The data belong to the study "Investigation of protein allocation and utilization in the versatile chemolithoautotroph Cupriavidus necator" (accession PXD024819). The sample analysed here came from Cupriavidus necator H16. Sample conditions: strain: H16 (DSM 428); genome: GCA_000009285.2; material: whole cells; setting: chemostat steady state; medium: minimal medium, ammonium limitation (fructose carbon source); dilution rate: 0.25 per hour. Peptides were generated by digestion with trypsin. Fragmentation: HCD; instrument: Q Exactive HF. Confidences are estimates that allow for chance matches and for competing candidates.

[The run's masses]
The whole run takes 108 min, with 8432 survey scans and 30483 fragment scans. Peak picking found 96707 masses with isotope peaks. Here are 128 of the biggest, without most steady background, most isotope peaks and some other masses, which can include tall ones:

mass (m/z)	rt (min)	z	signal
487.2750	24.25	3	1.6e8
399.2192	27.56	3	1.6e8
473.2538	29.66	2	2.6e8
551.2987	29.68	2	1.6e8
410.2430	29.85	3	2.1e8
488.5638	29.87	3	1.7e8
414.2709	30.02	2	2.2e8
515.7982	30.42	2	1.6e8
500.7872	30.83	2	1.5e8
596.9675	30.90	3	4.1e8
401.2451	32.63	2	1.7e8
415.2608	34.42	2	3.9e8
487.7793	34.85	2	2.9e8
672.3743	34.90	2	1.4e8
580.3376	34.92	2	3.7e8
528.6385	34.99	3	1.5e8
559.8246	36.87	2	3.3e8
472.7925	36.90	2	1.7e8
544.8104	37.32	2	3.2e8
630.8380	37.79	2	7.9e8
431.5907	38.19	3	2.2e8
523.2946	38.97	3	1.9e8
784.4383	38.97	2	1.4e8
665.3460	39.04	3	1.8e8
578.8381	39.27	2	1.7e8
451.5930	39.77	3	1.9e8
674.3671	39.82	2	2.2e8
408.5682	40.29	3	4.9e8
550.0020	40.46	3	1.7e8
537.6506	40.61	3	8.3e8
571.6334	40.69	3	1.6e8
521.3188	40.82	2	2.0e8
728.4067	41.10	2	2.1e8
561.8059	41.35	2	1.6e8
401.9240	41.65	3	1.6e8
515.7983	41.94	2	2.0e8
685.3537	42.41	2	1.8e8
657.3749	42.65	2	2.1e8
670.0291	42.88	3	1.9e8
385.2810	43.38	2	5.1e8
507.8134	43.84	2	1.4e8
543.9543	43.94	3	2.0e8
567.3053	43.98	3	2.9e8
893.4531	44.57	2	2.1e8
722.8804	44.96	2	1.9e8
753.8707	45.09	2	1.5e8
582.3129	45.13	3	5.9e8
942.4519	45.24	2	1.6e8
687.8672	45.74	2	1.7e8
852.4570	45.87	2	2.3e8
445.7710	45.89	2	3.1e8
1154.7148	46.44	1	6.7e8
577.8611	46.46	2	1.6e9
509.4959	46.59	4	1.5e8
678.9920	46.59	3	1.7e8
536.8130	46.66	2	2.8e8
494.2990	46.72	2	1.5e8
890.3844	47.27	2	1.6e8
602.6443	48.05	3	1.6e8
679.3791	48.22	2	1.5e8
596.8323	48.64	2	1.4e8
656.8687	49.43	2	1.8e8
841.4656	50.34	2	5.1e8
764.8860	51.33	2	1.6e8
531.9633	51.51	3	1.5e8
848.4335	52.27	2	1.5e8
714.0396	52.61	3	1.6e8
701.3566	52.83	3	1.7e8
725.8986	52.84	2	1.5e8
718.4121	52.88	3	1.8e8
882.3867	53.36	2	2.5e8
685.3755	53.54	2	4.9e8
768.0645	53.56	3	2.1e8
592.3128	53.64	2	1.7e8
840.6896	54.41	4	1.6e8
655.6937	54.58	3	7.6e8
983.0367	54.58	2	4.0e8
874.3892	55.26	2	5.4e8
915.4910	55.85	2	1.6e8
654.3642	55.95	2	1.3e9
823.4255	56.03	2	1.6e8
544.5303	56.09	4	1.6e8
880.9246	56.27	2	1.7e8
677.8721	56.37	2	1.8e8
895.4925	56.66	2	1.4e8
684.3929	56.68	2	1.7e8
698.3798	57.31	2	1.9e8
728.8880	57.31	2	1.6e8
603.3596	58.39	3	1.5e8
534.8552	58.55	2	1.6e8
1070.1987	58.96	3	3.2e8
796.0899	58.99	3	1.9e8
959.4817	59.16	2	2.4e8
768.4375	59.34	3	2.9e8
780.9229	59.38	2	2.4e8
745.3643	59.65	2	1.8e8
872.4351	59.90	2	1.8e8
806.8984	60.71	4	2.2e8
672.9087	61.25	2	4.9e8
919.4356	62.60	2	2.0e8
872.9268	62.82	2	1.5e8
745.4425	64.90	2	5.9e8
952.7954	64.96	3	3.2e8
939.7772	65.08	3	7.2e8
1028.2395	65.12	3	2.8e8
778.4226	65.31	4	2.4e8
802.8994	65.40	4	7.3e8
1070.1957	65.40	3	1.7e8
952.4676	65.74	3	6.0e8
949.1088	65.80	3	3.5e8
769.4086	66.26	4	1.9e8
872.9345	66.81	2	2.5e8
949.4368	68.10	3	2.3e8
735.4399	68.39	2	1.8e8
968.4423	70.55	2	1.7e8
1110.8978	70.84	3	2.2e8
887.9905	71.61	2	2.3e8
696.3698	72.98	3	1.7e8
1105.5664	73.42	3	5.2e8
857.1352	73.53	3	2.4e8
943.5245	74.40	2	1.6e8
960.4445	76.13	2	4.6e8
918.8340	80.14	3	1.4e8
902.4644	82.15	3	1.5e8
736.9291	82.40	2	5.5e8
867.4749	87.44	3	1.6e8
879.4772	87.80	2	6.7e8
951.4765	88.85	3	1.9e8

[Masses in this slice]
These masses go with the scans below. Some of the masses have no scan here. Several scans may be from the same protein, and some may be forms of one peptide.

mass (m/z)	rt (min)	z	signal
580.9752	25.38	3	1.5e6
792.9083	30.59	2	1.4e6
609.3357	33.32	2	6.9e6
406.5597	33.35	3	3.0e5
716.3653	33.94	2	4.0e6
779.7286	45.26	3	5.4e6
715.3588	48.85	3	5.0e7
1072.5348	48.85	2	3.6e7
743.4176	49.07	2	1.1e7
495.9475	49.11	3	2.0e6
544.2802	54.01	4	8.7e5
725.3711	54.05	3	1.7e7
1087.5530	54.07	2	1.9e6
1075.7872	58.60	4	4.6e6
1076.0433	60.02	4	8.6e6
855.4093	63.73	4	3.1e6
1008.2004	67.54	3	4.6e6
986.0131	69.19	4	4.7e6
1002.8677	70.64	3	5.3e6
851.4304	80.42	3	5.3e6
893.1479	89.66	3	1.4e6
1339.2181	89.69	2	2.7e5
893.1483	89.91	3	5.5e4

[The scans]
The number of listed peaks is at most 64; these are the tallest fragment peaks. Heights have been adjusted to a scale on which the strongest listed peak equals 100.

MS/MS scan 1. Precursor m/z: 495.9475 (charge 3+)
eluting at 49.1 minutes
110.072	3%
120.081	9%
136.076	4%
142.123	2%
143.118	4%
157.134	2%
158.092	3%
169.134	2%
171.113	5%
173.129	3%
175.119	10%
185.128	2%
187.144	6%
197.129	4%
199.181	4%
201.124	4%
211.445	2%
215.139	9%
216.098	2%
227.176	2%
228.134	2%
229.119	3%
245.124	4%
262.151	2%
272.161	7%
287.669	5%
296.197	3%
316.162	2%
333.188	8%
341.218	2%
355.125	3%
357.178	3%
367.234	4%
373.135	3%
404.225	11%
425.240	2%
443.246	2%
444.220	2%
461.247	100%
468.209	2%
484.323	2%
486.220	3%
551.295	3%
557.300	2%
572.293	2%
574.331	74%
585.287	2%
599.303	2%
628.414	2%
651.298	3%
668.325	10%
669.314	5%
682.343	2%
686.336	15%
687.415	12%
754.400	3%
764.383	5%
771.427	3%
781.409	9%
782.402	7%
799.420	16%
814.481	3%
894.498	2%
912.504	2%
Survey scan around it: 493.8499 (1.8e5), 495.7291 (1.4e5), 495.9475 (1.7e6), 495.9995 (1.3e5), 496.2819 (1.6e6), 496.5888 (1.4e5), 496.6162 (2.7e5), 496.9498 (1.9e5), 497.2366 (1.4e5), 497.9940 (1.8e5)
Candidate peptides:
#1 LTVEENLLIGAASR (99%)
Protein: ABC-type transporter, ATPase component: HAAT family (urtE, Q0KCQ1)
What each peak is:
110.072	3% <?>
120.081	9% <?>
136.076	4% <?>
142.123	2% <?>
143.118	4% <int IG-CO>
157.134	2% <?>
158.092	3% <y1-NH3>
169.134	2% <?>
171.113	5% <int IG>
173.129	3% <int TV-CO>
175.119	10% <y1>
185.128	2% <?>
187.144	6% <a2>
197.129	4% <b2-H2O>
199.181	4% <int LL-CO>
201.124	4% <int TV>
211.445	2% <?>
215.139	9% <b2>
216.098	2% <?>
227.176	2% <int LL>
228.134	2% <int NL>
229.119	3% <int VE>
245.124	4% <y2-NH3>
262.151	2% <y2>
272.161	7% <?>
287.669	5% <y6 2+>
296.197	3% <b3-H2O>
316.162	2% <y3-NH3>
333.188	8% <y3>
341.218	2% <int NLL>
355.125	3% <int EEN-H2O>
357.178	3% <int ENL>
367.234	4% <?>
373.135	3% <int EEN>
404.225	11% <y4>
425.240	2% <b4-H2O>
443.246	2% <b4>
444.220	2% <y5-NH3>
461.247	100% <y5>
468.209	2% <?>
484.323	2% <?>
486.220	3% <int EENL>
551.295	3% <?>
557.300	2% <y6-NH3>
572.293	2% <b5>
574.331	74% <y6>
585.287	2% <?>
599.303	2% <?>
628.414	2% <?>
651.298	3% <?>
668.325	10% <b6-H2O>
669.314	5% <b6-NH3>
682.343	2% <?>
686.336	15% <b6>
687.415	12% <y7>
754.400	3% <?>
764.383	5% <?>
771.427	3% <a7>
781.409	9% <b7-H2O>
782.402	7% <?>
799.420	16% <b7>
814.481	3% <?>
894.498	2% <b8-H2O>
912.504	2% <b8>

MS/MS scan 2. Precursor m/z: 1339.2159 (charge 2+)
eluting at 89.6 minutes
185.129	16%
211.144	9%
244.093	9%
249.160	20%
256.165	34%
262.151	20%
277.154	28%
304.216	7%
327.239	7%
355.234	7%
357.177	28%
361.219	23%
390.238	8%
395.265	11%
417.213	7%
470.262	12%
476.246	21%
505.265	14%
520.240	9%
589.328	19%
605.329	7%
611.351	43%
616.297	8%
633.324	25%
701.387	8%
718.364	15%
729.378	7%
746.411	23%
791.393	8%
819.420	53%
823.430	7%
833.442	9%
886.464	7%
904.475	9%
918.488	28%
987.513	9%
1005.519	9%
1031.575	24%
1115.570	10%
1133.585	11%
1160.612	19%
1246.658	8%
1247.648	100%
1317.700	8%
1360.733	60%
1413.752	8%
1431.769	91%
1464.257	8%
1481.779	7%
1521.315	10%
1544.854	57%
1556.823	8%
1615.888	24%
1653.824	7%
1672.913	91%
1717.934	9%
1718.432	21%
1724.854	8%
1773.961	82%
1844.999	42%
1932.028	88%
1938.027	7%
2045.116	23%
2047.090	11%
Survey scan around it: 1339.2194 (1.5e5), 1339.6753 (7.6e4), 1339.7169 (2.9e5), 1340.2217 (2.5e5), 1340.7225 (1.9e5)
Candidate peptides:
#1 YILDQLSATGALAISELVTELDVSR (99%)
Protein: DeoR/GlpR transcriptional regulator (H16_B1946, Q0JZU6)
What each peak is:
185.129	16% <int AL>
211.144	9% <?>
244.093	9% <int DQ>
249.160	20% <a2>
256.165	34% <int ALA>
262.151	20% <y2>
277.154	28% <b2>
304.216	7% <?>
327.239	7% <?>
355.234	7% <?>
357.177	28% <int LDQ>
361.219	23% <y3>
390.238	8% <b3>
395.265	11% <?>
417.213	7% <?>
470.262	12% <int ILDQ>
476.246	21% <y4>
505.265	14% <b4>
520.240	9% <?>
589.328	19% <y5>
605.329	7% <a5>
611.351	43% <?>
616.297	8% <b5-NH3>
633.324	25% <b5>
701.387	8% <?>
718.364	15% <?>
729.378	7% <b6-NH3>
746.411	23% <b6>
791.393	8% <?>
819.420	53% <y7>
823.430	7% <?>
833.442	9% <b7>
886.464	7% <b8-H2O>
904.475	9% <b8>
918.488	28% <y8>
987.513	9% <b9-H2O>
1005.519	9% <b9>
1031.575	24% <y9>
1115.570	10% <b11-H2O>
1133.585	11% <b11>
1160.612	19% <y10>
1246.658	8% <b12>
1247.648	100% <y11>
1317.700	8% <b13>
1360.733	60% <y12>
1413.752	8% <b14-NH3>
1431.769	91% <y13>
1464.257	8% <?>
1481.779	7% <?>
1521.315	10% <?>
1544.854	57% <y14>
1556.823	8% <?>
1615.888	24% <y15>
1653.824	7% <?>
1672.913	91% <y16>
1717.934	9% <?>
1718.432	21% <?>
1724.854	8% <?>
1773.961	82% <y17>
1844.999	42% <y18>
1932.028	88% <y19>
1938.027	7% <?>
2045.116	23% <y20>
2047.090	11% <?>

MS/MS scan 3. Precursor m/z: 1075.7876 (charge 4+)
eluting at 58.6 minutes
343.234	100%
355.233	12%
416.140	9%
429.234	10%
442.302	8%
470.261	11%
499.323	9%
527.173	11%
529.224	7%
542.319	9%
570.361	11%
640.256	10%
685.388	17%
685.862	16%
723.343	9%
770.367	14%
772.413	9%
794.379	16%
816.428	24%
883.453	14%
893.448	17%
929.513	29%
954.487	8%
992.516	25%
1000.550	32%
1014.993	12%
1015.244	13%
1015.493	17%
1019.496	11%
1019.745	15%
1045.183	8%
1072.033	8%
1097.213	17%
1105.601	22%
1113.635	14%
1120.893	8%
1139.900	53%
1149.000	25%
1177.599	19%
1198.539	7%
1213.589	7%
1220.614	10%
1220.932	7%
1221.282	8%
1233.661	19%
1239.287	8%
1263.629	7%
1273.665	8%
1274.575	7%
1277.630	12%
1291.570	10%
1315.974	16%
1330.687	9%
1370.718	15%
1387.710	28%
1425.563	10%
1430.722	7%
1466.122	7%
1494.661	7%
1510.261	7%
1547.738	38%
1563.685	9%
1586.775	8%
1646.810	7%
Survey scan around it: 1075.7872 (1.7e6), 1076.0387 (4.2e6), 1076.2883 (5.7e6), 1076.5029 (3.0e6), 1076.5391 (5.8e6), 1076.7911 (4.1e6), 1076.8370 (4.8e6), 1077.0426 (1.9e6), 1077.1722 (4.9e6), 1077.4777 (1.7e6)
Candidate peptides:
#1 LLQDN[Deamidated]GQIGAGVDASPEVFGRDYNEALVHQIVVAYQAN[Deamidated]AR (75%)
#2 LLQDN[Deamidated]GQIGAGVDASPEVFGRDYNEALVHQIVVAYQ[Deamidated]ANAR (10%)
Localization is not certain.
Protein: Large ribosomal subunit protein uL4 (rplD, Q0K620)
What each peak is (first sequence):
343.234	100% <?>
355.233	12% <b3>
416.140	9% <int QDN[Deamidated]G>
429.234	10% <?>
442.302	8% <?>
470.261	11% <b4>
499.323	9% <?>
527.173	11% <?>
529.224	7% <?>
542.319	9% <?>
570.361	11% <?>
640.256	10% <?>
685.388	17% <?>
685.862	16% <y12 2+>
723.343	9% <y6>
770.367	14% <b7>
772.413	9% <?>
794.379	16% <y7>
816.428	24% <?>
883.453	14% <b8>
893.448	17% <y8>
929.513	29% <?>
954.487	8% <?>
992.516	25% <y9>
1000.550	32% <?>
1014.993	12% <?>
1015.244	13% <?>
1015.493	17% <?>
1019.496	11% <?>
1019.745	15% <?>
1045.183	8% <y28 3+>
1072.033	8% <?>
1097.213	17% <y30 3+>
1105.601	22% <y10>
1113.635	14% <?>
1120.893	8% <y31 3+>
1139.900	53% <y32 3+>
1149.000	25% <?>
1177.599	19% <y33 3+>
1198.539	7% <?>
1213.589	7% <?>
1220.614	10% <?>
1220.932	7% <?>
1221.282	8% <?>
1233.661	19% <y11>
1239.287	8% <y35 3+>
1263.629	7% <?>
1273.665	8% <?>
1274.575	7% <?>
1277.630	12% <y36 3+>
1291.570	10% <?>
1315.974	16% <y37 3+>
1330.687	9% <?>
1370.718	15% <y12>
1387.710	28% <?>
1425.563	10% <?>
1430.722	7% <y25 2+>
1466.122	7% <?>
1494.661	7% <?>
1510.261	7% <?>
1547.738	38% <?>
1563.685	9% <?>
1586.775	8% <?>
1646.810	7% <?>

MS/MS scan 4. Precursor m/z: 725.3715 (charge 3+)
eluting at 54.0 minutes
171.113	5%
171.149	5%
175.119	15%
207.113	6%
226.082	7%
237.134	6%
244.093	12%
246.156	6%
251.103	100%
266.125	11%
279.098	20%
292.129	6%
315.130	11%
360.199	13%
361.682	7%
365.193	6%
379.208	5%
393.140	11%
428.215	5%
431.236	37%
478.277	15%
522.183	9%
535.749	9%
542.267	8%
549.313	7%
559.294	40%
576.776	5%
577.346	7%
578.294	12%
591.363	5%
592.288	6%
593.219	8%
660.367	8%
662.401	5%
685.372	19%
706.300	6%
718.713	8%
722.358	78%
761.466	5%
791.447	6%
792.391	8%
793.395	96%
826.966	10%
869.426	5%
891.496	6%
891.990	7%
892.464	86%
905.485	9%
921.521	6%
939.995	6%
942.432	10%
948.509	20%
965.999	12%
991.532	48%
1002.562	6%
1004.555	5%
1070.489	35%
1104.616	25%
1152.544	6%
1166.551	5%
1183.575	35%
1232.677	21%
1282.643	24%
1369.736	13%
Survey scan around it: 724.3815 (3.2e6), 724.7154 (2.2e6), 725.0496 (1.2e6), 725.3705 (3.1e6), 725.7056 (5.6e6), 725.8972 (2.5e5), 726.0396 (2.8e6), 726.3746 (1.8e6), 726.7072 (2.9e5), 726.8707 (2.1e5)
Candidate peptides:
#1 DYNEALVHQIVVAYQANAR (99%)
Protein: Large ribosomal subunit protein uL4 (rplD, Q0K620)
What each peak is:
171.113	5% <int VA>
171.149	5% <?>
175.119	15% <y1>
207.113	6% <?>
226.082	7% <int NE-H2O>
237.134	6% <int VH>
244.093	12% <int NE>
246.156	6% <y2>
251.103	100% <a2>
266.125	11% <int HQ>
279.098	20% <b2>
292.129	6% <int YQ>
315.130	11% <int NEA>
360.199	13% <y3>
361.682	7% <y6 2+>
365.193	6% <int VHQ>
379.208	5% <int HQI>
393.140	11% <b3>
428.215	5% <int NEAL>
431.236	37% <y4>
478.277	15% <int LVHQ>
522.183	9% <b4>
535.749	9% <b9 2+>
542.267	8% <y5-NH3>
549.313	7% <?>
559.294	40% <y5>
576.776	5% <?>
577.346	7% <?>
578.294	12% <?>
591.363	5% <?>
592.288	6% <b10 2+>
593.219	8% <b5>
660.367	8% <?>
662.401	5% <?>
685.372	19% <y12 2+>
706.300	6% <b6>
718.713	8% <?>
722.358	78% <y6>
761.466	5% <?>
791.447	6% <y14 2+>
792.391	8% <?>
793.395	96% <y7>
826.966	10% <y15 2+>
869.426	5% <?>
891.496	6% <?>
891.990	7% <?>
892.464	86% <y8>
905.485	9% <?>
921.521	6% <?>
939.995	6% <y17-NH3 2+>
942.432	10% <b8>
948.509	20% <y17 2+>
965.999	12% <?>
991.532	48% <y9>
1002.562	6% <?>
1004.555	5% <?>
1070.489	35% <b9>
1104.616	25% <y10>
1152.544	6% <?>
1166.551	5% <b10-NH3>
1183.575	35% <b10>
1232.677	21% <y11>
1282.643	24% <b11>
1369.736	13% <y12>

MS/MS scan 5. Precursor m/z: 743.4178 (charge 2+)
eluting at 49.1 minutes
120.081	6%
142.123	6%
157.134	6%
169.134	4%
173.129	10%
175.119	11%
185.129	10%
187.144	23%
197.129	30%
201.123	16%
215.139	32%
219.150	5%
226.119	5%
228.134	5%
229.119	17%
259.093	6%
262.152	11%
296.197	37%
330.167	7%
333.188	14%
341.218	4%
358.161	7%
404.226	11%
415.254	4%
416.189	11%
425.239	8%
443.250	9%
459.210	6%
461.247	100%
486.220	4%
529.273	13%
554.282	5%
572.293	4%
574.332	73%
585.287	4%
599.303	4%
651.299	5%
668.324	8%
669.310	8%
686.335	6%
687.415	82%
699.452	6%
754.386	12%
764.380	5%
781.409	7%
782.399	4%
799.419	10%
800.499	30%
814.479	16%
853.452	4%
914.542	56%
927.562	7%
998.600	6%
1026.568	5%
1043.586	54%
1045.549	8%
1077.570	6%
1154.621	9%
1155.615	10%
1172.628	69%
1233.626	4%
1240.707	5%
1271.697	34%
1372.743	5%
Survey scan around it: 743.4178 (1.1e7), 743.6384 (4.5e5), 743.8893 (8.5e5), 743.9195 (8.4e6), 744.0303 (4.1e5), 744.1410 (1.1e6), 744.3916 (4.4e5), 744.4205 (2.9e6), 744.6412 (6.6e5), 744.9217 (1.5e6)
Same neutral mass as scan 1, at another charge and at about the same time. Recurring here: scan 1's b7, y1, y2, y3, y4, y5, y6 and y7.
Candidate peptides:
#1 LTVEENLLIGAASR (99%)
Protein: ABC-type transporter, ATPase component: HAAT family (urtE, Q0KCQ1)
What each peak is:
120.081	6% <?>
142.123	6% <?>
157.134	6% <?>
169.134	4% <?>
173.129	10% <int TV-CO>
175.119	11% <y1>
185.129	10% <?>
187.144	23% <a2>
197.129	30% <b2-H2O>
201.123	16% <int TV>
215.139	32% <b2>
219.150	5% <?>
226.119	5% <?>
228.134	5% <int NL>
229.119	17% <int VE>
259.093	6% <int EE>
262.152	11% <y2>
296.197	37% <b3-H2O>
330.167	7% <int TVE>
333.188	14% <y3>
341.218	4% <int NLL>
358.161	7% <int VEE>
404.226	11% <y4>
415.254	4% <a4>
416.189	11% <?>
425.239	8% <b4-H2O>
443.250	9% <b4>
459.210	6% <int TVEE>
461.247	100% <y5>
486.220	4% <int EENL>
529.273	13% <?>
554.282	5% <b5-H2O>
572.293	4% <b5>
574.332	73% <y6>
585.287	4% <?>
599.303	4% <?>
651.299	5% <?>
668.324	8% <b6-H2O>
669.310	8% <b6-NH3>
686.335	6% <b6>
687.415	82% <y7>
699.452	6% <?>
754.386	12% <?>
764.380	5% <?>
781.409	7% <b7-H2O>
782.399	4% <b7-NH3>
799.419	10% <b7>
800.499	30% <y8>
814.479	16% <?>
853.452	4% <?>
914.542	56% <y9>
927.562	7% <?>
998.600	6% <?>
1026.568	5% <y10-NH3>
1043.586	54% <y10>
1045.549	8% <?>
1077.570	6% <?>
1154.621	9% <y11-H2O>
1155.615	10% <y11-H2O iso1>
1172.628	69% <y11>
1233.626	4% <?>
1240.707	5% <?>
1271.697	34% <y12>
1372.743	5% <y13>

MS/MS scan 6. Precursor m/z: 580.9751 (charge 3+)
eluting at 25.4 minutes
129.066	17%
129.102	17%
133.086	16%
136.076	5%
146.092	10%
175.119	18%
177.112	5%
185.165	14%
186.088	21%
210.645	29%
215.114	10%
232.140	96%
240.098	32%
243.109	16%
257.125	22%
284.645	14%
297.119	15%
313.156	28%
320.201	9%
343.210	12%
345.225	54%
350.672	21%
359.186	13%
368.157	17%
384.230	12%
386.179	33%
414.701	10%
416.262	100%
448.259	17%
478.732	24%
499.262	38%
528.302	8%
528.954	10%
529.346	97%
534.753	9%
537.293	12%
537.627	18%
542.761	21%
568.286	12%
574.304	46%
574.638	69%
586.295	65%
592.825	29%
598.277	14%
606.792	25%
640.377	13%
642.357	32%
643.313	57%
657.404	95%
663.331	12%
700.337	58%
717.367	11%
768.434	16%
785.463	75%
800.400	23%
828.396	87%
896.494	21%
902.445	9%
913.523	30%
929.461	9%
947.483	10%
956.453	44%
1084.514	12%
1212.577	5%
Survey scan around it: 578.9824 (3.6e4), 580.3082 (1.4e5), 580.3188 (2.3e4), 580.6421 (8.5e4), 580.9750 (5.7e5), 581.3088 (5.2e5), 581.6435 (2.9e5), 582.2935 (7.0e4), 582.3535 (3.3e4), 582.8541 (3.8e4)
Candidate peptides:
#1 RGGDLSGGQQQQLAIGR (99%)
Protein: ABC-type transporter, ATPase component: HAAT family (urtE, Q0KCQ1)
What each peak is:
129.066	17% <?>
129.102	17% <?>
133.086	16% <?>
136.076	5% <?>
146.092	10% <?>
175.119	18% <y1>
177.112	5% <?>
185.165	14% <?>
186.088	21% <int GQ>
210.645	29% <?>
215.114	10% <y2-NH3>
232.140	96% <y2>
240.098	32% <?>
243.109	16% <int GGQ>
257.125	22% <int QQ>
284.645	14% <b6-H2O 2+>
297.119	15% <?>
313.156	28% <b7-H2O 2+>
320.201	9% <?>
343.210	12% <?>
345.225	54% <y3>
350.672	21% <b8 2+>
359.186	13% <?>
368.157	17% <?>
384.230	12% <?>
386.179	33% <b4>
414.701	10% <b9 2+>
416.262	100% <y4>
448.259	17% <?>
478.732	24% <b10 2+>
499.262	38% <b5>
528.302	8% <?>
528.954	10% <?>
529.346	97% <y5>
534.753	9% <?>
537.293	12% <?>
537.627	18% <?>
542.761	21% <b11 2+>
568.286	12% <b6-H2O>
574.304	46% <?>
574.638	69% <?>
586.295	65% <b6>
592.825	29% <?>
598.277	14% <b12-NH3 2+>
606.792	25% <b12 2+>
640.377	13% <y6-NH3>
642.357	32% <?>
643.313	57% <b7>
657.404	95% <y6>
663.331	12% <b13 2+>
700.337	58% <b8>
717.367	11% <?>
768.434	16% <y7-NH3>
785.463	75% <y7>
800.400	23% <a9>
828.396	87% <b9>
896.494	21% <y8-NH3>
902.445	9% <?>
913.523	30% <y8>
929.461	9% <?>
947.483	10% <?>
956.453	44% <b10>
1084.514	12% <b11>
1212.577	5% <b12>

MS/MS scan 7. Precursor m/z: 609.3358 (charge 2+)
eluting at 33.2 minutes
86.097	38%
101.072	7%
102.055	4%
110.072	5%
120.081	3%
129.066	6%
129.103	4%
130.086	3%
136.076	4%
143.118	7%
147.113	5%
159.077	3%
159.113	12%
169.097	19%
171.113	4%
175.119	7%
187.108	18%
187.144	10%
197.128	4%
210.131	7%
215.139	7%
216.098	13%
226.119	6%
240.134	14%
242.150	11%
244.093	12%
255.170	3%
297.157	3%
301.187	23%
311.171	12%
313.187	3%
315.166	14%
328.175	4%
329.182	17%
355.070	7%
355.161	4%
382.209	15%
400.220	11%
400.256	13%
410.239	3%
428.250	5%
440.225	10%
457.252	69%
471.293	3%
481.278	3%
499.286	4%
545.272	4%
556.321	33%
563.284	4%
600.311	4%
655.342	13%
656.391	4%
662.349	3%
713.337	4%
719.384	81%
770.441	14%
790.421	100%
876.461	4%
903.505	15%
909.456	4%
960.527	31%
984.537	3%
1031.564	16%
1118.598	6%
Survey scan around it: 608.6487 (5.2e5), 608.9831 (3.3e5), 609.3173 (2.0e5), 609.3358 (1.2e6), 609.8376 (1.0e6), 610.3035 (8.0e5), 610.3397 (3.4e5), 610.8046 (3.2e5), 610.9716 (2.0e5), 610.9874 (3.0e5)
Candidate peptides:
#1 VSAGLAYVPQGR (99%)
Protein: ABC-type transporter, ATPase component: HAAT family (urtE, Q0KCQ1)
What each peak is:
86.097	38% <L/I immonium>
101.072	7% <Q immonium>
102.055	4% <?>
110.072	5% <?>
120.081	3% <?>
129.066	6% <int AG>
129.103	4% <?>
130.086	3% <?>
136.076	4% <Y immonium>
143.118	7% <int GL-CO>
147.113	5% <?>
159.077	3% <int SA>
159.113	12% <a2>
169.097	19% <b2-H2O>
171.113	4% <int GL>
175.119	7% <y1>
187.108	18% <b2>
187.144	10% <?>
197.128	4% <int VP>
210.131	7% <?>
215.139	7% <?>
216.098	13% <int SAG>
226.119	6% <int PQ>
240.134	14% <b3-H2O>
242.150	11% <int AGL>
244.093	12% <?>
255.170	3% <?>
297.157	3% <b4-H2O>
301.187	23% <?>
311.171	12% <?>
313.187	3% <int AGLA>
315.166	14% <b4>
328.175	4% <?>
329.182	17% <int SAGL>
355.070	7% <?>
355.161	4% <?>
382.209	15% <int VPQG>
400.220	11% <?>
400.256	13% <a5>
410.239	3% <b5-H2O>
428.250	5% <b5>
440.225	10% <y4-NH3>
457.252	69% <y4>
471.293	3% <a6>
481.278	3% <b6-H2O>
499.286	4% <b6>
545.272	4% <?>
556.321	33% <y5>
563.284	4% <?>
600.311	4% <?>
655.342	13% <?>
656.391	4% <?>
662.349	3% <b7>
713.337	4% <?>
719.384	81% <y6>
770.441	14% <?>
790.421	100% <y7>
876.461	4% <?>
903.505	15% <y8>
909.456	4% <?>
960.527	31% <y9>
984.537	3% <?>
1031.564	16% <y10>
1118.598	6% <y11>

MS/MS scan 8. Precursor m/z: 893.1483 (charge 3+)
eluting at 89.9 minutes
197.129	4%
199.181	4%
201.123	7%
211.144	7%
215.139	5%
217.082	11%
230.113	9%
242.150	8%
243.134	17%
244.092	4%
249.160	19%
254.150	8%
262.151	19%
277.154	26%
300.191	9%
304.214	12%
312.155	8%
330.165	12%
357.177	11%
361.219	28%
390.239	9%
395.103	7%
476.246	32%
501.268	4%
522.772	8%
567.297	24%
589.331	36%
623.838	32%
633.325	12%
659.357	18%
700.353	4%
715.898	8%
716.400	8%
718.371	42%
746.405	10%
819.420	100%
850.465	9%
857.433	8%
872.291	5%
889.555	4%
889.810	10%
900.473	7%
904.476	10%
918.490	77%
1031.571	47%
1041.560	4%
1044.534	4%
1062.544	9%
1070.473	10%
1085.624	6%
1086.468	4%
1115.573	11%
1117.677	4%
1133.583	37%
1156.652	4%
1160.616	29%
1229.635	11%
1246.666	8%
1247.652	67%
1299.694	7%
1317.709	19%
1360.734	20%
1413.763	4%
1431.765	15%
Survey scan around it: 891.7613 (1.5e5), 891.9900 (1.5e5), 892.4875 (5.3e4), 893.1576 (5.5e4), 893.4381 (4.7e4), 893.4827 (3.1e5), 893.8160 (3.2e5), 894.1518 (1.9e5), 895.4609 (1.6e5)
Same neutral mass as scan 2, at another charge and at about the same time. Recurring here: that scan's y5, y7, y8, y9, y10, y11, y12 and y13.
Candidate peptides:
#1 YILDQLSATGALAISELVTELDVSR (99%)
Protein: DeoR/GlpR transcriptional regulator (H16_B1946, Q0JZU6)
What each peak is:
197.129	4% <?>
199.181	4% <?>
201.123	7% <int LS>
211.144	7% <?>
215.139	5% <int EL-CO>
217.082	11% <int SE>
230.113	9% <y4-NH3 2+>
242.150	8% <int QL>
243.134	17% <int EL>
244.092	4% <int DQ>
249.160	19% <a2>
254.150	8% <?>
262.151	19% <y2>
277.154	26% <b2>
300.191	9% <?>
304.214	12% <?>
312.155	8% <int ISE-H2O>
330.165	12% <int ISE>
357.177	11% <int LDQ>
361.219	28% <y3>
390.239	9% <b3>
395.103	7% <?>
476.246	32% <y4>
501.268	4% <?>
522.772	8% <?>
567.297	24% <?>
589.331	36% <y5>
623.838	32% <?>
633.325	12% <b5>
659.357	18% <?>
700.353	4% <?>
715.898	8% <?>
716.400	8% <?>
718.371	42% <y6>
746.405	10% <b6>
819.420	100% <y7>
850.465	9% <?>
857.433	8% <?>
872.291	5% <?>
889.555	4% <?>
889.810	10% <?>
900.473	7% <y8-H2O>
904.476	10% <b8>
918.490	77% <y8>
1031.571	47% <y9>
1041.560	4% <?>
1044.534	4% <b10-H2O>
1062.544	9% <b10>
1070.473	10% <?>
1085.624	6% <?>
1086.468	4% <?>
1115.573	11% <b11-H2O>
1117.677	4% <?>
1133.583	37% <b11>
1156.652	4% <?>
1160.616	29% <y10>
1229.635	11% <b12-NH3>
1246.666	8% <b12>
1247.652	67% <y11>
1299.694	7% <b13-H2O>
1317.709	19% <b13>
1360.734	20% <y12>
1413.763	4% <b14-NH3>
1431.765	15% <y13>

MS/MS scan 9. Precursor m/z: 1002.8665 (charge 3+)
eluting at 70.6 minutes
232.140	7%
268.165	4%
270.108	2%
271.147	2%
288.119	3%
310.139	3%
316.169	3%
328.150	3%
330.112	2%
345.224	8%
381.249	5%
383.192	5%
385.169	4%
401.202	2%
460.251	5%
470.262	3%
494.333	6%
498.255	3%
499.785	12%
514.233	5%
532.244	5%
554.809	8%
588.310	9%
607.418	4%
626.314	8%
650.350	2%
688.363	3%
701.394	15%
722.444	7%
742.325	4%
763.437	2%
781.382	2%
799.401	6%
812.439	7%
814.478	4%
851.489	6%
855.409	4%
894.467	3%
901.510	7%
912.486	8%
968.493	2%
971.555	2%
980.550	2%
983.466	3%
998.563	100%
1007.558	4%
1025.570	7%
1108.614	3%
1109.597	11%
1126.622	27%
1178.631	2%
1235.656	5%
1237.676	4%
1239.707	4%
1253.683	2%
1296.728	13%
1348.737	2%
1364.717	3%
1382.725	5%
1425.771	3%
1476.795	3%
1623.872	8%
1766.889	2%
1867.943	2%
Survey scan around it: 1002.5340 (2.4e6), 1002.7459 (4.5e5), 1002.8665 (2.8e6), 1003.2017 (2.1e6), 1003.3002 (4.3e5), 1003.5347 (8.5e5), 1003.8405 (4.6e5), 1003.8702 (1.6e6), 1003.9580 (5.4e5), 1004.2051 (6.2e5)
Candidate peptides:
#1 ALMSEPGLLILDEPTEGIQPSIIQDIGR picked at isotope +1 (99%)
Protein: ABC-type transporter, ATPase component: HAAT family (urtE, Q0KCQ1)
What each peak is:
232.140	7% <y2>
268.165	4% <int PGL>
270.108	2% <int TEG-H2O>
271.147	2% <?>
288.119	3% <int TEG>
310.139	3% <int EPT-H2O>
316.169	3% <b3>
328.150	3% <int EPT>
330.112	2% <?>
345.224	8% <y3>
381.249	5% <int PGLL>
383.192	5% <?>
385.169	4% <int PTEG>
401.202	2% <int TEGI>
460.251	5% <y4>
470.262	3% <int IIQD>
494.333	6% <int PGLLI>
498.255	3% <int PTEGI>
499.785	12% <y9 2+>
514.233	5% <b5-H2O>
532.244	5% <b5>
554.809	8% <y10-H2O 2+>
588.310	9% <y5>
607.418	4% <int PGLLIL>
626.314	8% <int PTEGIQ>
650.350	2% <?>
688.363	3% <?>
701.394	15% <y6>
722.444	7% <?>
742.325	4% <?>
763.437	2% <?>
781.382	2% <?>
799.401	6% <b8>
812.439	7% <y15 2+>
814.478	4% <y7>
851.489	6% <?>
855.409	4% <?>
894.467	3% <b9-H2O>
901.510	7% <y8>
912.486	8% <b9>
968.493	2% <?>
971.555	2% <?>
980.550	2% <y9-H2O>
983.466	3% <?>
998.563	100% <y9>
1007.558	4% <b10-H2O>
1025.570	7% <b10>
1108.614	3% <y10-H2O>
1109.597	11% <y10-NH3>
1126.622	27% <y10>
1178.631	2% <?>
1235.656	5% <?>
1237.676	4% <y23 2+>
1239.707	4% <y11>
1253.683	2% <b12>
1296.728	13% <y12>
1348.737	2% <?>
1364.717	3% <b13-H2O>
1382.725	5% <b13>
1425.771	3% <y13>
1476.795	3% <?>
1623.872	8% <y15>
1766.889	2% <b17>
1867.943	2% <y17>

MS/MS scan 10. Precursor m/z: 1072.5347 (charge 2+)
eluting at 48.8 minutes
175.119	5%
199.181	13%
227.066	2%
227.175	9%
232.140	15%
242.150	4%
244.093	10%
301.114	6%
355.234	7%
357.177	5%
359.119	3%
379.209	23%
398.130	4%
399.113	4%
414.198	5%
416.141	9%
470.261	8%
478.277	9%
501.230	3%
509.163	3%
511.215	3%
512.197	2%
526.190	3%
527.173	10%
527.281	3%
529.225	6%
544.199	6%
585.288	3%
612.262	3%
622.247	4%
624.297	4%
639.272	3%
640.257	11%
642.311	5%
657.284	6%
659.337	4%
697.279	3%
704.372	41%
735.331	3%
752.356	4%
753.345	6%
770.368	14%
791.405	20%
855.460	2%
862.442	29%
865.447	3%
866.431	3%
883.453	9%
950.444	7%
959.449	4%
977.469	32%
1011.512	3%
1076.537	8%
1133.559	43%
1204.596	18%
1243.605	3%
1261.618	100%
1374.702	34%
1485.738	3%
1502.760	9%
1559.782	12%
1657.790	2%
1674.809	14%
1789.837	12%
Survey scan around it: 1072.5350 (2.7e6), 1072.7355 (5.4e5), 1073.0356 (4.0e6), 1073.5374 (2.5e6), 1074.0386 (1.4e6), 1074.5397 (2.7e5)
Candidate peptides:
#1 LLQDN[Deamidated]GQIGAGVDASPEVFGR (99%)
Protein: Large ribosomal subunit protein uL4 (rplD, Q0K620)
What each peak is:
175.119	5% <y1>
199.181	13% <a2>
227.066	2% <?>
227.175	9% <b2>
232.140	15% <y2>
242.150	4% <int LQ>
244.093	10% <int QD>
301.114	6% <int N[Deamidated]GQ>
355.234	7% <b3>
357.177	5% <int LQD>
359.119	3% <int QDN[Deamidated]>
379.209	23% <y3>
398.130	4% <?>
399.113	4% <?>
414.198	5% <int N[Deamidated]GQI>
416.141	9% <int QDN[Deamidated]G>
470.261	8% <b4>
478.277	9% <y4>
501.230	3% <?>
509.163	3% <?>
511.215	3% <?>
512.197	2% <?>
526.190	3% <?>
527.173	10% <?>
527.281	3% <?>
529.225	6% <?>
544.199	6% <?>
585.288	3% <b5>
612.262	3% <?>
622.247	4% <?>
624.297	4% <b6-H2O>
639.272	3% <?>
640.257	11% <?>
642.311	5% <b6>
657.284	6% <?>
659.337	4% <?>
697.279	3% <?>
704.372	41% <y6>
735.331	3% <?>
752.356	4% <b7-H2O>
753.345	6% <b7-NH3>
770.368	14% <b7>
791.405	20% <y7>
855.460	2% <a8>
862.442	29% <y8>
865.447	3% <b8-H2O>
866.431	3% <b8-NH3>
883.453	9% <b8>
950.444	7% <y19-H2O 2+>
959.449	4% <y19 2+>
977.469	32% <y9>
1011.512	3% <b10>
1076.537	8% <y10>
1133.559	43% <y11>
1204.596	18% <y12>
1243.605	3% <y13-H2O>
1261.618	100% <y13>
1374.702	34% <y14>
1485.738	3% <y15-NH3>
1502.760	9% <y15>
1559.782	12% <y16>
1657.790	2% <y17-NH3>
1674.809	14% <y17>
1789.837	12% <y18>

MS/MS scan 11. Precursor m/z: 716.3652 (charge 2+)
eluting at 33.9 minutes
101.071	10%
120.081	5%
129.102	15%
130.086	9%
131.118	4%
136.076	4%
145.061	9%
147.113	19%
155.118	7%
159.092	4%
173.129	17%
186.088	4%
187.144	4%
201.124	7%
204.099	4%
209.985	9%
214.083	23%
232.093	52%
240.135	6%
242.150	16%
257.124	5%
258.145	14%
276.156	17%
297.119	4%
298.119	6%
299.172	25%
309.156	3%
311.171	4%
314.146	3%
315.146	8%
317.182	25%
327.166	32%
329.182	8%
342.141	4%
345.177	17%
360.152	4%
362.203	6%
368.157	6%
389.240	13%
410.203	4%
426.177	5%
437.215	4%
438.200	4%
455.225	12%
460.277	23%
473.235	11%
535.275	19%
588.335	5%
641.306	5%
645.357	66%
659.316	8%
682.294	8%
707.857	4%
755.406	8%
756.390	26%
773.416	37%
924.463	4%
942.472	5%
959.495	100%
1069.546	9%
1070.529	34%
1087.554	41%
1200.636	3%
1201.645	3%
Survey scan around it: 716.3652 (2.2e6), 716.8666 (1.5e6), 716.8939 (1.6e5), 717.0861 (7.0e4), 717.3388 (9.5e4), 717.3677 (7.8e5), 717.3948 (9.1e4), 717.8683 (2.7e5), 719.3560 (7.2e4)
Candidate peptides:
#1 SGSIQWQGQALEK (99%)
Protein: ABC-type transporter, ATPase component: HAAT family (urtE, Q0KCQ1)
What each peak is:
101.071	10% <Q immonium>
120.081	5% <?>
129.102	15% <y1-H2O>
130.086	9% <y1-NH3>
131.118	4% <?>
136.076	4% <?>
145.061	9% <b2>
147.113	19% <y1>
155.118	7% <?>
159.092	4% <W immonium>
173.129	17% <int SI-CO>
186.088	4% <int QG>
187.144	4% <?>
201.124	7% <int SI>
204.099	4% <a3>
209.985	9% <?>
214.083	23% <b3-H2O>
232.093	52% <b3>
240.135	6% <?>
242.150	16% <int IQ>
257.124	5% <int GQA>
258.145	14% <y2-H2O>
276.156	17% <y2>
297.119	4% <?>
298.119	6% <?>
299.172	25% <?>
309.156	3% <?>
311.171	4% <int SIQ-H2O>
314.146	3% <int QGQ>
315.146	8% <int QW>
317.182	25% <a4>
327.166	32% <b4-H2O>
329.182	8% <int SIQ>
342.141	4% <?>
345.177	17% <b4>
360.152	4% <?>
362.203	6% <?>
368.157	6% <?>
389.240	13% <y3>
410.203	4% <?>
426.177	5% <?>
437.215	4% <?>
438.200	4% <?>
455.225	12% <b5-H2O>
460.277	23% <y4>
473.235	11% <b5>
535.275	19% <y9-H2O 2+>
588.335	5% <y5>
641.306	5% <b6-H2O>
645.357	66% <y6>
659.316	8% <b6>
682.294	8% <?>
707.857	4% <precursor-NH3 2+>
755.406	8% <y7-H2O>
756.390	26% <y7-NH3>
773.416	37% <y7>
924.463	4% <?>
942.472	5% <y8-NH3>
959.495	100% <y8>
1069.546	9% <y9-H2O>
1070.529	34% <y9-NH3>
1087.554	41% <y9>
1200.636	3% <y10>
1201.645	3% <y10 iso1>

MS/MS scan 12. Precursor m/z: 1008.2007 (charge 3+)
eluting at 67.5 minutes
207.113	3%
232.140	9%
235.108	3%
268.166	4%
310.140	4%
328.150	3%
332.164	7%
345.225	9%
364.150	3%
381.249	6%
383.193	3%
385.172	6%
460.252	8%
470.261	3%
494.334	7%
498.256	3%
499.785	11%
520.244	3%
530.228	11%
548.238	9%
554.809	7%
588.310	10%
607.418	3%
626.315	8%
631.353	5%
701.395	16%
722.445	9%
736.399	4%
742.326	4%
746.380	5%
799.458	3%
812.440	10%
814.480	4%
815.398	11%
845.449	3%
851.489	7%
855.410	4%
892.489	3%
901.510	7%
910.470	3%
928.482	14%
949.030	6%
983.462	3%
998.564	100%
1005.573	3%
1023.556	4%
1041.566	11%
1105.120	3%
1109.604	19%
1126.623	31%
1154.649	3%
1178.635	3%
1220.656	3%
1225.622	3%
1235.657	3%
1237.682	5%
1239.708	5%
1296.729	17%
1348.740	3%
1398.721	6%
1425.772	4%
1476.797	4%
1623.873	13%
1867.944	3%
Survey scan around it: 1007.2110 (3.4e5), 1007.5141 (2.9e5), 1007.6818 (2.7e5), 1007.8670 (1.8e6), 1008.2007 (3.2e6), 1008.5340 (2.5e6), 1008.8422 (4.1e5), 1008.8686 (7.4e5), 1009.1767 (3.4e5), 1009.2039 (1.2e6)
Candidate peptides:
#1 ALM[Oxidation]SEPGLLILDEPTEGIQPSIIQDIGR picked at isotope +1 (99%)
Protein: ABC-type transporter, ATPase component: HAAT family (urtE, Q0KCQ1)
What each peak is:
207.113	3% <?>
232.140	9% <y2>
235.108	3% <?>
268.166	4% <b3-CH4SO>
310.140	4% <int EPT-H2O>
328.150	3% <int EPT>
332.164	7% <b3>
345.225	9% <y3>
364.150	3% <?>
381.249	6% <int PGLL>
383.193	3% <?>
385.172	6% <int PTEG>
460.252	8% <y4>
470.261	3% <int IIQD>
494.334	7% <int PGLLI>
498.256	3% <int PTEGI>
499.785	11% <y9 2+>
520.244	3% <a5>
530.228	11% <b5-H2O>
548.238	9% <b5>
554.809	7% <y10-H2O 2+>
588.310	10% <y5>
607.418	3% <int PGLLIL>
626.315	8% <int PTEGIQ>
631.353	5% <?>
701.395	16% <y6>
722.445	9% <?>
736.399	4% <?>
742.326	4% <?>
746.380	5% <?>
799.458	3% <?>
812.440	10% <y15 2+>
814.480	4% <y7>
815.398	11% <b8>
845.449	3% <?>
851.489	7% <?>
855.410	4% <?>
892.489	3% <?>
901.510	7% <y8>
910.470	3% <b9-H2O>
928.482	14% <b9>
949.030	6% <?>
983.462	3% <?>
998.564	100% <y9>
1005.573	3% <?>
1023.556	4% <b10-H2O>
1041.566	11% <b10>
1105.120	3% <?>
1109.604	19% <y10-NH3>
1126.623	31% <y10>
1154.649	3% <b11>
1178.635	3% <?>
1220.656	3% <?>
1225.622	3% <?>
1235.657	3% <?>
1237.682	5% <y23 2+>
1239.708	5% <y11>
1296.729	17% <y12>
1348.740	3% <?>
1398.721	6% <b13>
1425.772	4% <y13>
1476.797	4% <?>
1623.873	13% <y15>
1867.944	3% <y17>

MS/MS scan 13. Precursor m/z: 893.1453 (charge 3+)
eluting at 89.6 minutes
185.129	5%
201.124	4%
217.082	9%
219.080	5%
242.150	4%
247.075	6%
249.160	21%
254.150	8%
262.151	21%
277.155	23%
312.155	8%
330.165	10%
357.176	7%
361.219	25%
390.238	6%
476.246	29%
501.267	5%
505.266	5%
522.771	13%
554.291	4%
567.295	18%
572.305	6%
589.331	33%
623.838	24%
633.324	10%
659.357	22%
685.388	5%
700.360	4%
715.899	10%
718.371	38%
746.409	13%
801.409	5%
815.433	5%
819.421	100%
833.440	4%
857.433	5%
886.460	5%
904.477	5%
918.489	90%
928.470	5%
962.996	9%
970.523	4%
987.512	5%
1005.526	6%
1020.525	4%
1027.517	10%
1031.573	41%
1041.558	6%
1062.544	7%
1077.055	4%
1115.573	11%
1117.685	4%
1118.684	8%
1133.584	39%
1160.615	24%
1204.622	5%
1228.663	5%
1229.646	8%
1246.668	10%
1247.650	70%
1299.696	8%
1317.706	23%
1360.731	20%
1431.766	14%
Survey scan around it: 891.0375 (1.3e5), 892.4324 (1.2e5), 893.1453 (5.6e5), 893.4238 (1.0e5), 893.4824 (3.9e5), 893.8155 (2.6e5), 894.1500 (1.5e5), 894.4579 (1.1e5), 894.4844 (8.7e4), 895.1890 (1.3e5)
The same neutral mass as scan 2, at another charge and at about the same time. Recurring here: scan 2's y5, y7, y8, y9, y10, y11, y12 and y13.
Candidate peptides:
#1 YILDQLSATGALAISELVTELDVSR (99%)
Protein: DeoR/GlpR transcriptional regulator (H16_B1946, Q0JZU6)
What each peak is:
185.129	5% <int AL>
201.124	4% <int LS>
217.082	9% <int SE>
219.080	5% <?>
242.150	4% <int QL>
247.075	6% <?>
249.160	21% <a2>
254.150	8% <?>
262.151	21% <y2>
277.155	23% <b2>
312.155	8% <int ISE-H2O>
330.165	10% <int ISE>
357.176	7% <int LDQ>
361.219	25% <y3>
390.238	6% <b3>
476.246	29% <y4>
501.267	5% <?>
505.266	5% <b4>
522.771	13% <?>
554.291	4% <?>
567.295	18% <?>
572.305	6% <y5-NH3>
589.331	33% <y5>
623.838	24% <?>
633.324	10% <b5>
659.357	22% <?>
685.388	5% <?>
700.360	4% <y6-H2O>
715.899	10% <?>
718.371	38% <y6>
746.409	13% <b6>
801.409	5% <y7-H2O>
815.433	5% <b7-H2O>
819.421	100% <y7>
833.440	4% <b7>
857.433	5% <?>
886.460	5% <b8-H2O>
904.477	5% <b8>
918.489	90% <y8>
928.470	5% <?>
962.996	9% <?>
970.523	4% <?>
987.512	5% <b9-H2O>
1005.526	6% <b9>
1020.525	4% <?>
1027.517	10% <?>
1031.573	41% <y9>
1041.558	6% <?>
1062.544	7% <b10>
1077.055	4% <?>
1115.573	11% <b11-H2O>
1117.685	4% <?>
1118.684	8% <?>
1133.584	39% <b11>
1160.615	24% <y10>
1204.622	5% <?>
1228.663	5% <b12-H2O>
1229.646	8% <b12-NH3>
1246.668	10% <b12>
1247.650	70% <y11>
1299.696	8% <b13-H2O>
1317.706	23% <b13>
1360.731	20% <y12>
1431.766	14% <y13>

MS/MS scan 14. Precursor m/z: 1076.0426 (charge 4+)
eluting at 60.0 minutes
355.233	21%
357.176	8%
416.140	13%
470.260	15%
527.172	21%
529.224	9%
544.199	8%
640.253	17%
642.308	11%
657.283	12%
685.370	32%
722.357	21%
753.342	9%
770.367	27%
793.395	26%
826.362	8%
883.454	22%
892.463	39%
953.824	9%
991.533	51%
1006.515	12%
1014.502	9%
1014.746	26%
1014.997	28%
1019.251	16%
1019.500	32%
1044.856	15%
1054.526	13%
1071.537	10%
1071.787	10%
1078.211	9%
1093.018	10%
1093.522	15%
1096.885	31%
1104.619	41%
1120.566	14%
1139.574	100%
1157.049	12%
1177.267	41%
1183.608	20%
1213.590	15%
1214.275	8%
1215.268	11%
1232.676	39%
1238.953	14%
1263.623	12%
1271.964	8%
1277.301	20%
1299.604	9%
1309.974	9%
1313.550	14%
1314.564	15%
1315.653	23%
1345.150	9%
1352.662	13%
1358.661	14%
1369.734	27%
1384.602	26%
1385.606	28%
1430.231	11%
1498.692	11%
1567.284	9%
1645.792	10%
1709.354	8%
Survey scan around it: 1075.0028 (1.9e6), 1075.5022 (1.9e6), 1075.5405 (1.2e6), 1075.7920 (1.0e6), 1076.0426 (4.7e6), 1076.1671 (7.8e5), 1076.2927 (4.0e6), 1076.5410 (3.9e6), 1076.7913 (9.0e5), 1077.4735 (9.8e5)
Candidate peptides:
#1 LLQDN[Deamidated]GQIGAGVDASPEVFGRDYNEALVHQIVVAYQANAR picked at isotope +2 (90%)
Protein: Large ribosomal subunit protein uL4 (rplD, Q0K620)
What each peak is:
355.233	21% <b3>
357.176	8% <int LQD>
416.140	13% <int QDN[Deamidated]G>
470.260	15% <b4>
527.172	21% <?>
529.224	9% <?>
544.199	8% <?>
640.253	17% <?>
642.308	11% <b6>
657.283	12% <?>
685.370	32% <y12 2+>
722.357	21% <y6>
753.342	9% <b7-NH3>
770.367	27% <b7>
793.395	26% <y7>
826.362	8% <?>
883.454	22% <b8>
892.463	39% <y8>
953.824	9% <y25 3+>
991.533	51% <y9>
1006.515	12% <y27 3+>
1014.502	9% <?>
1014.746	26% <?>
1014.997	28% <?>
1019.251	16% <?>
1019.500	32% <?>
1044.856	15% <y28 3+>
1054.526	13% <b21-H2O 2+>
1071.537	10% <?>
1071.787	10% <?>
1078.211	9% <?>
1093.018	10% <?>
1093.522	15% <?>
1096.885	31% <y30 3+>
1104.619	41% <y10>
1120.566	14% <y31 3+>
1139.574	100% <y32 3+>
1157.049	12% <?>
1177.267	41% <y33 3+>
1183.608	20% <?>
1213.590	15% <?>
1214.275	8% <?>
1215.268	11% <?>
1232.676	39% <y11>
1238.953	14% <y35 3+>
1263.623	12% <?>
1271.964	8% <?>
1277.301	20% <y36 3+>
1299.604	9% <?>
1309.974	9% <?>
1313.550	14% <?>
1314.564	15% <?>
1315.653	23% <y37 3+>
1345.150	9% <?>
1352.662	13% <?>
1358.661	14% <?>
1369.734	27% <y12>
1384.602	26% <?>
1385.606	28% <?>
1430.231	11% <y25 2+>
1498.692	11% <?>
1567.284	9% <?>
1645.792	10% <?>
1709.354	8% <?>

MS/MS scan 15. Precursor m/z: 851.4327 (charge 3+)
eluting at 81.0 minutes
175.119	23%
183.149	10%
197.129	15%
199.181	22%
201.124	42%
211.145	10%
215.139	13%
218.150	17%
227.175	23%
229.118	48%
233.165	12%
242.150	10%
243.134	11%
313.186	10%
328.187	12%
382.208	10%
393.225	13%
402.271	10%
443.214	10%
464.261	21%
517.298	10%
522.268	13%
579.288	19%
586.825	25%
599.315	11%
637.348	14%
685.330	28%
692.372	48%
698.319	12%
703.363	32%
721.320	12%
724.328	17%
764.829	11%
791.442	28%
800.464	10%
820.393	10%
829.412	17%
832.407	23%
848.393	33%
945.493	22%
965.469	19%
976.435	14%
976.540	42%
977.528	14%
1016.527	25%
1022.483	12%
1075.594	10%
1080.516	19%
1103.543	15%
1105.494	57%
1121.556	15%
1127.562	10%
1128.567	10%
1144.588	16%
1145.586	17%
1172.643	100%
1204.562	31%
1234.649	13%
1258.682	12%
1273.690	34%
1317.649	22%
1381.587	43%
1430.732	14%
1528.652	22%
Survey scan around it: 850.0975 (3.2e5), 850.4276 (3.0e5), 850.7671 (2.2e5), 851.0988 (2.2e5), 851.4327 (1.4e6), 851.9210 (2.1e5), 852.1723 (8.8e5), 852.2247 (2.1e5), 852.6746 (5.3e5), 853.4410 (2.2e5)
Candidate peptides:
#1 LLVDEFGM[Oxidation]TVLLVEQYYEFAR picked at isotope +1 (99%)
Protein: ABC-type transporter, ATPase component: HAAT family (urtE, Q0KCQ1)
What each peak is:
175.119	23% <y1>
183.149	10% <?>
197.129	15% <?>
199.181	22% <a2>
201.124	42% <?>
211.145	10% <?>
215.139	13% <?>
218.150	17% <?>
227.175	23% <b2>
229.118	48% <?>
233.165	12% <?>
242.150	10% <?>
243.134	11% <?>
313.186	10% <?>
328.187	12% <int LVD>
382.208	10% <?>
393.225	13% <y3>
402.271	10% <?>
443.214	10% <?>
464.261	21% <?>
517.298	10% <?>
522.268	13% <y4>
579.288	19% <?>
586.825	25% <?>
599.315	11% <?>
637.348	14% <?>
685.330	28% <y5>
692.372	48% <?>
698.319	12% <?>
703.363	32% <?>
721.320	12% <?>
724.328	17% <?>
764.829	11% <?>
791.442	28% <?>
800.464	10% <?>
820.393	10% <?>
829.412	17% <?>
832.407	23% <?>
848.393	33% <y6>
945.493	22% <?>
965.469	19% <?>
976.435	14% <?>
976.540	42% <?>
977.528	14% <?>
1016.527	25% <?>
1022.483	12% <b9>
1075.594	10% <?>
1080.516	19% <?>
1103.543	15% <b10-H2O>
1105.494	57% <y8>
1121.556	15% <b10>
1127.562	10% <?>
1128.567	10% <?>
1144.588	16% <?>
1145.586	17% <?>
1172.643	100% <?>
1204.562	31% <y9>
1234.649	13% <b11>
1258.682	12% <?>
1273.690	34% <?>
1317.649	22% <y10>
1381.587	43% <?>
1430.732	14% <y11>
1528.652	22% <?>

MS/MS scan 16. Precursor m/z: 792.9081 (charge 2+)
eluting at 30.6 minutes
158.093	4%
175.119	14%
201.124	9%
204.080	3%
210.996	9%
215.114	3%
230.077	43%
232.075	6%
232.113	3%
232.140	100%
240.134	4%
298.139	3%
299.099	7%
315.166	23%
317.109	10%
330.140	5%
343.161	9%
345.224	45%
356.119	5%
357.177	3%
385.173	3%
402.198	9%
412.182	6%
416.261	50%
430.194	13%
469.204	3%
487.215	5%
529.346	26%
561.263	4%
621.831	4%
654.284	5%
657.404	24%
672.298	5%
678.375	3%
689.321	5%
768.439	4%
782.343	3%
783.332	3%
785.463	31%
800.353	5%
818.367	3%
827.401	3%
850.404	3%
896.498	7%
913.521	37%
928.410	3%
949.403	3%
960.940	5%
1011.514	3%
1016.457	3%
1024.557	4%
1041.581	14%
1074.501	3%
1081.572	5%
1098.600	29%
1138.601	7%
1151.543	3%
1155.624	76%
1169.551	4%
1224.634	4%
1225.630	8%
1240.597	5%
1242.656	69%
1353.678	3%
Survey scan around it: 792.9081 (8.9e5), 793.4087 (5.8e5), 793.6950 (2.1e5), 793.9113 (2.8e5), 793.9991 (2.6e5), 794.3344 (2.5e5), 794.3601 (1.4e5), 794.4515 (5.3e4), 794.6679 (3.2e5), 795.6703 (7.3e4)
Compared with scan 6, the neutral mass is about 156.10 Da lighter. The peaks in common include scan 6's y1, y2, y3, y4, y5, y6, y7 and y8. Shifted by that mass: scan 6's b4 to 230.077 (b3 here), b5 to 343.161 (b4 here), b6 to 430.194 (b5 here), b7 to 487.215 (b6 here), b9 to 672.298 (b8 here).
Candidate peptides:
#1 GGDLSGGQQQQLAIGR (99%)
Protein: ABC-type transporter, ATPase component: HAAT family (urtE, Q0KCQ1)
What each peak is:
158.093	4% <y1-NH3>
175.119	14% <y1>
201.124	9% <int LS>
204.080	3% <?>
210.996	9% <?>
215.114	3% <y2-NH3>
230.077	43% <b3>
232.075	6% <?>
232.113	3% <?>
232.140	100% <y2>
240.134	4% <?>
298.139	3% <?>
299.099	7% <?>
315.166	23% <a4>
317.109	10% <?>
330.140	5% <int SGGQ>
343.161	9% <b4>
345.224	45% <y3>
356.119	5% <?>
357.177	3% <?>
385.173	3% <?>
402.198	9% <a5>
412.182	6% <b5-H2O>
416.261	50% <y4>
430.194	13% <b5>
469.204	3% <b6-H2O>
487.215	5% <b6>
529.346	26% <y5>
561.263	4% <?>
621.831	4% <y12 2+>
654.284	5% <b8-H2O>
657.404	24% <y6>
672.298	5% <b8>
678.375	3% <y13 2+>
689.321	5% <?>
768.439	4% <y7-NH3>
782.343	3% <b9-H2O>
783.332	3% <b9-NH3>
785.463	31% <y7>
800.353	5% <b9>
818.367	3% <?>
827.401	3% <?>
850.404	3% <?>
896.498	7% <y8-NH3>
913.521	37% <y8>
928.410	3% <b10>
949.403	3% <?>
960.940	5% <?>
1011.514	3% <?>
1016.457	3% <?>
1024.557	4% <y9-NH3>
1041.581	14% <y9>
1074.501	3% <?>
1081.572	5% <y10-NH3>
1098.600	29% <y10>
1138.601	7% <y11-NH3>
1151.543	3% <b12-H2O>
1155.624	76% <y11>
1169.551	4% <b12>
1224.634	4% <y12-H2O>
1225.630	8% <y12-NH3>
1240.597	5% <b13>
1242.656	69% <y12>
1353.678	3% <b14>

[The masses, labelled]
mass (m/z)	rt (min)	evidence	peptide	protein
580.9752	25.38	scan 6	RGGDLSGGQQQQLAIGR	urtE
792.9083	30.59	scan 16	GGDLSGGQQQQLAIGR	urtE
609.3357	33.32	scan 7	VSAGLAYVPQGR	urtE
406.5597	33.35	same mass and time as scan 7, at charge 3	VSAGLAYVPQGR	urtE
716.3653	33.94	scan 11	SGSIQWQGQALEK	urtE
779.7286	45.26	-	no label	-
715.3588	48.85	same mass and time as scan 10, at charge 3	LLQDN[Deamidated]GQIGAGVDASPEVFGR	rplD
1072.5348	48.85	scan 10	LLQDN[Deamidated]GQIGAGVDASPEVFGR	rplD
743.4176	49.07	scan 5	LTVEENLLIGAASR	urtE
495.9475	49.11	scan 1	LTVEENLLIGAASR	urtE
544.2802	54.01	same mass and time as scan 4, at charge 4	DYNEALVHQIVVAYQANAR	rplD
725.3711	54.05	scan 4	DYNEALVHQIVVAYQANAR	rplD
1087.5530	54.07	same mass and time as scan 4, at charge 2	DYNEALVHQIVVAYQANAR	rplD
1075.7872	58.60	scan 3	LLQDN[Deamidated]GQIGAGVDASPEVFGRDYNEALVHQIVVAYQAN[Deamidated]AR (site uncertain)	rplD
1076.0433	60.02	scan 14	LLQDN[Deamidated]GQIGAGVDASPEVFGRDYNEALVHQIVVAYQANAR picked at isotope +2	rplD
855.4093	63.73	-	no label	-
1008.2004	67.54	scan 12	ALM[Oxidation]SEPGLLILDEPTEGIQPSIIQDIGR picked at isotope +1	urtE
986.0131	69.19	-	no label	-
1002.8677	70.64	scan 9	ALMSEPGLLILDEPTEGIQPSIIQDIGR picked at isotope +1	urtE
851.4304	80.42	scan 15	LLVDEFGM[Oxidation]TVLLVEQYYEFAR picked at isotope +1	urtE
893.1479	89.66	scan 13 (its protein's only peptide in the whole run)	YILDQLSATGALAISELVTELDVSR	DeoR/GlpR transcriptional regulator (Q0JZU6) (rests on one peptide)
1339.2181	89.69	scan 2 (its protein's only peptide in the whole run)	YILDQLSATGALAISELVTELDVSR	DeoR/GlpR transcriptional regulator (Q0JZU6) (rests on one peptide)
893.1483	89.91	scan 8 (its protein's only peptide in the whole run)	YILDQLSATGALAISELVTELDVSR	DeoR/GlpR transcriptional regulator (Q0JZU6) (rests on one peptide)

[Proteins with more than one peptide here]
- Scans 1, 5, 6, 7, 9, 11, 12, 15 and 16: 7 peptides of ABC-type transporter, ATPase component: HAAT family (urtE, Q0KCQ1). These scans cover residues 55-67, 74-85, 91-104, 128-172 and 176-196 of its 230 residues.
- Scans 3, 4, 10 and 14: 3 peptides of Large ribosomal subunit protein uL4 (rplD, Q0K620). These scans cover residues 5-44 of its 206 residues.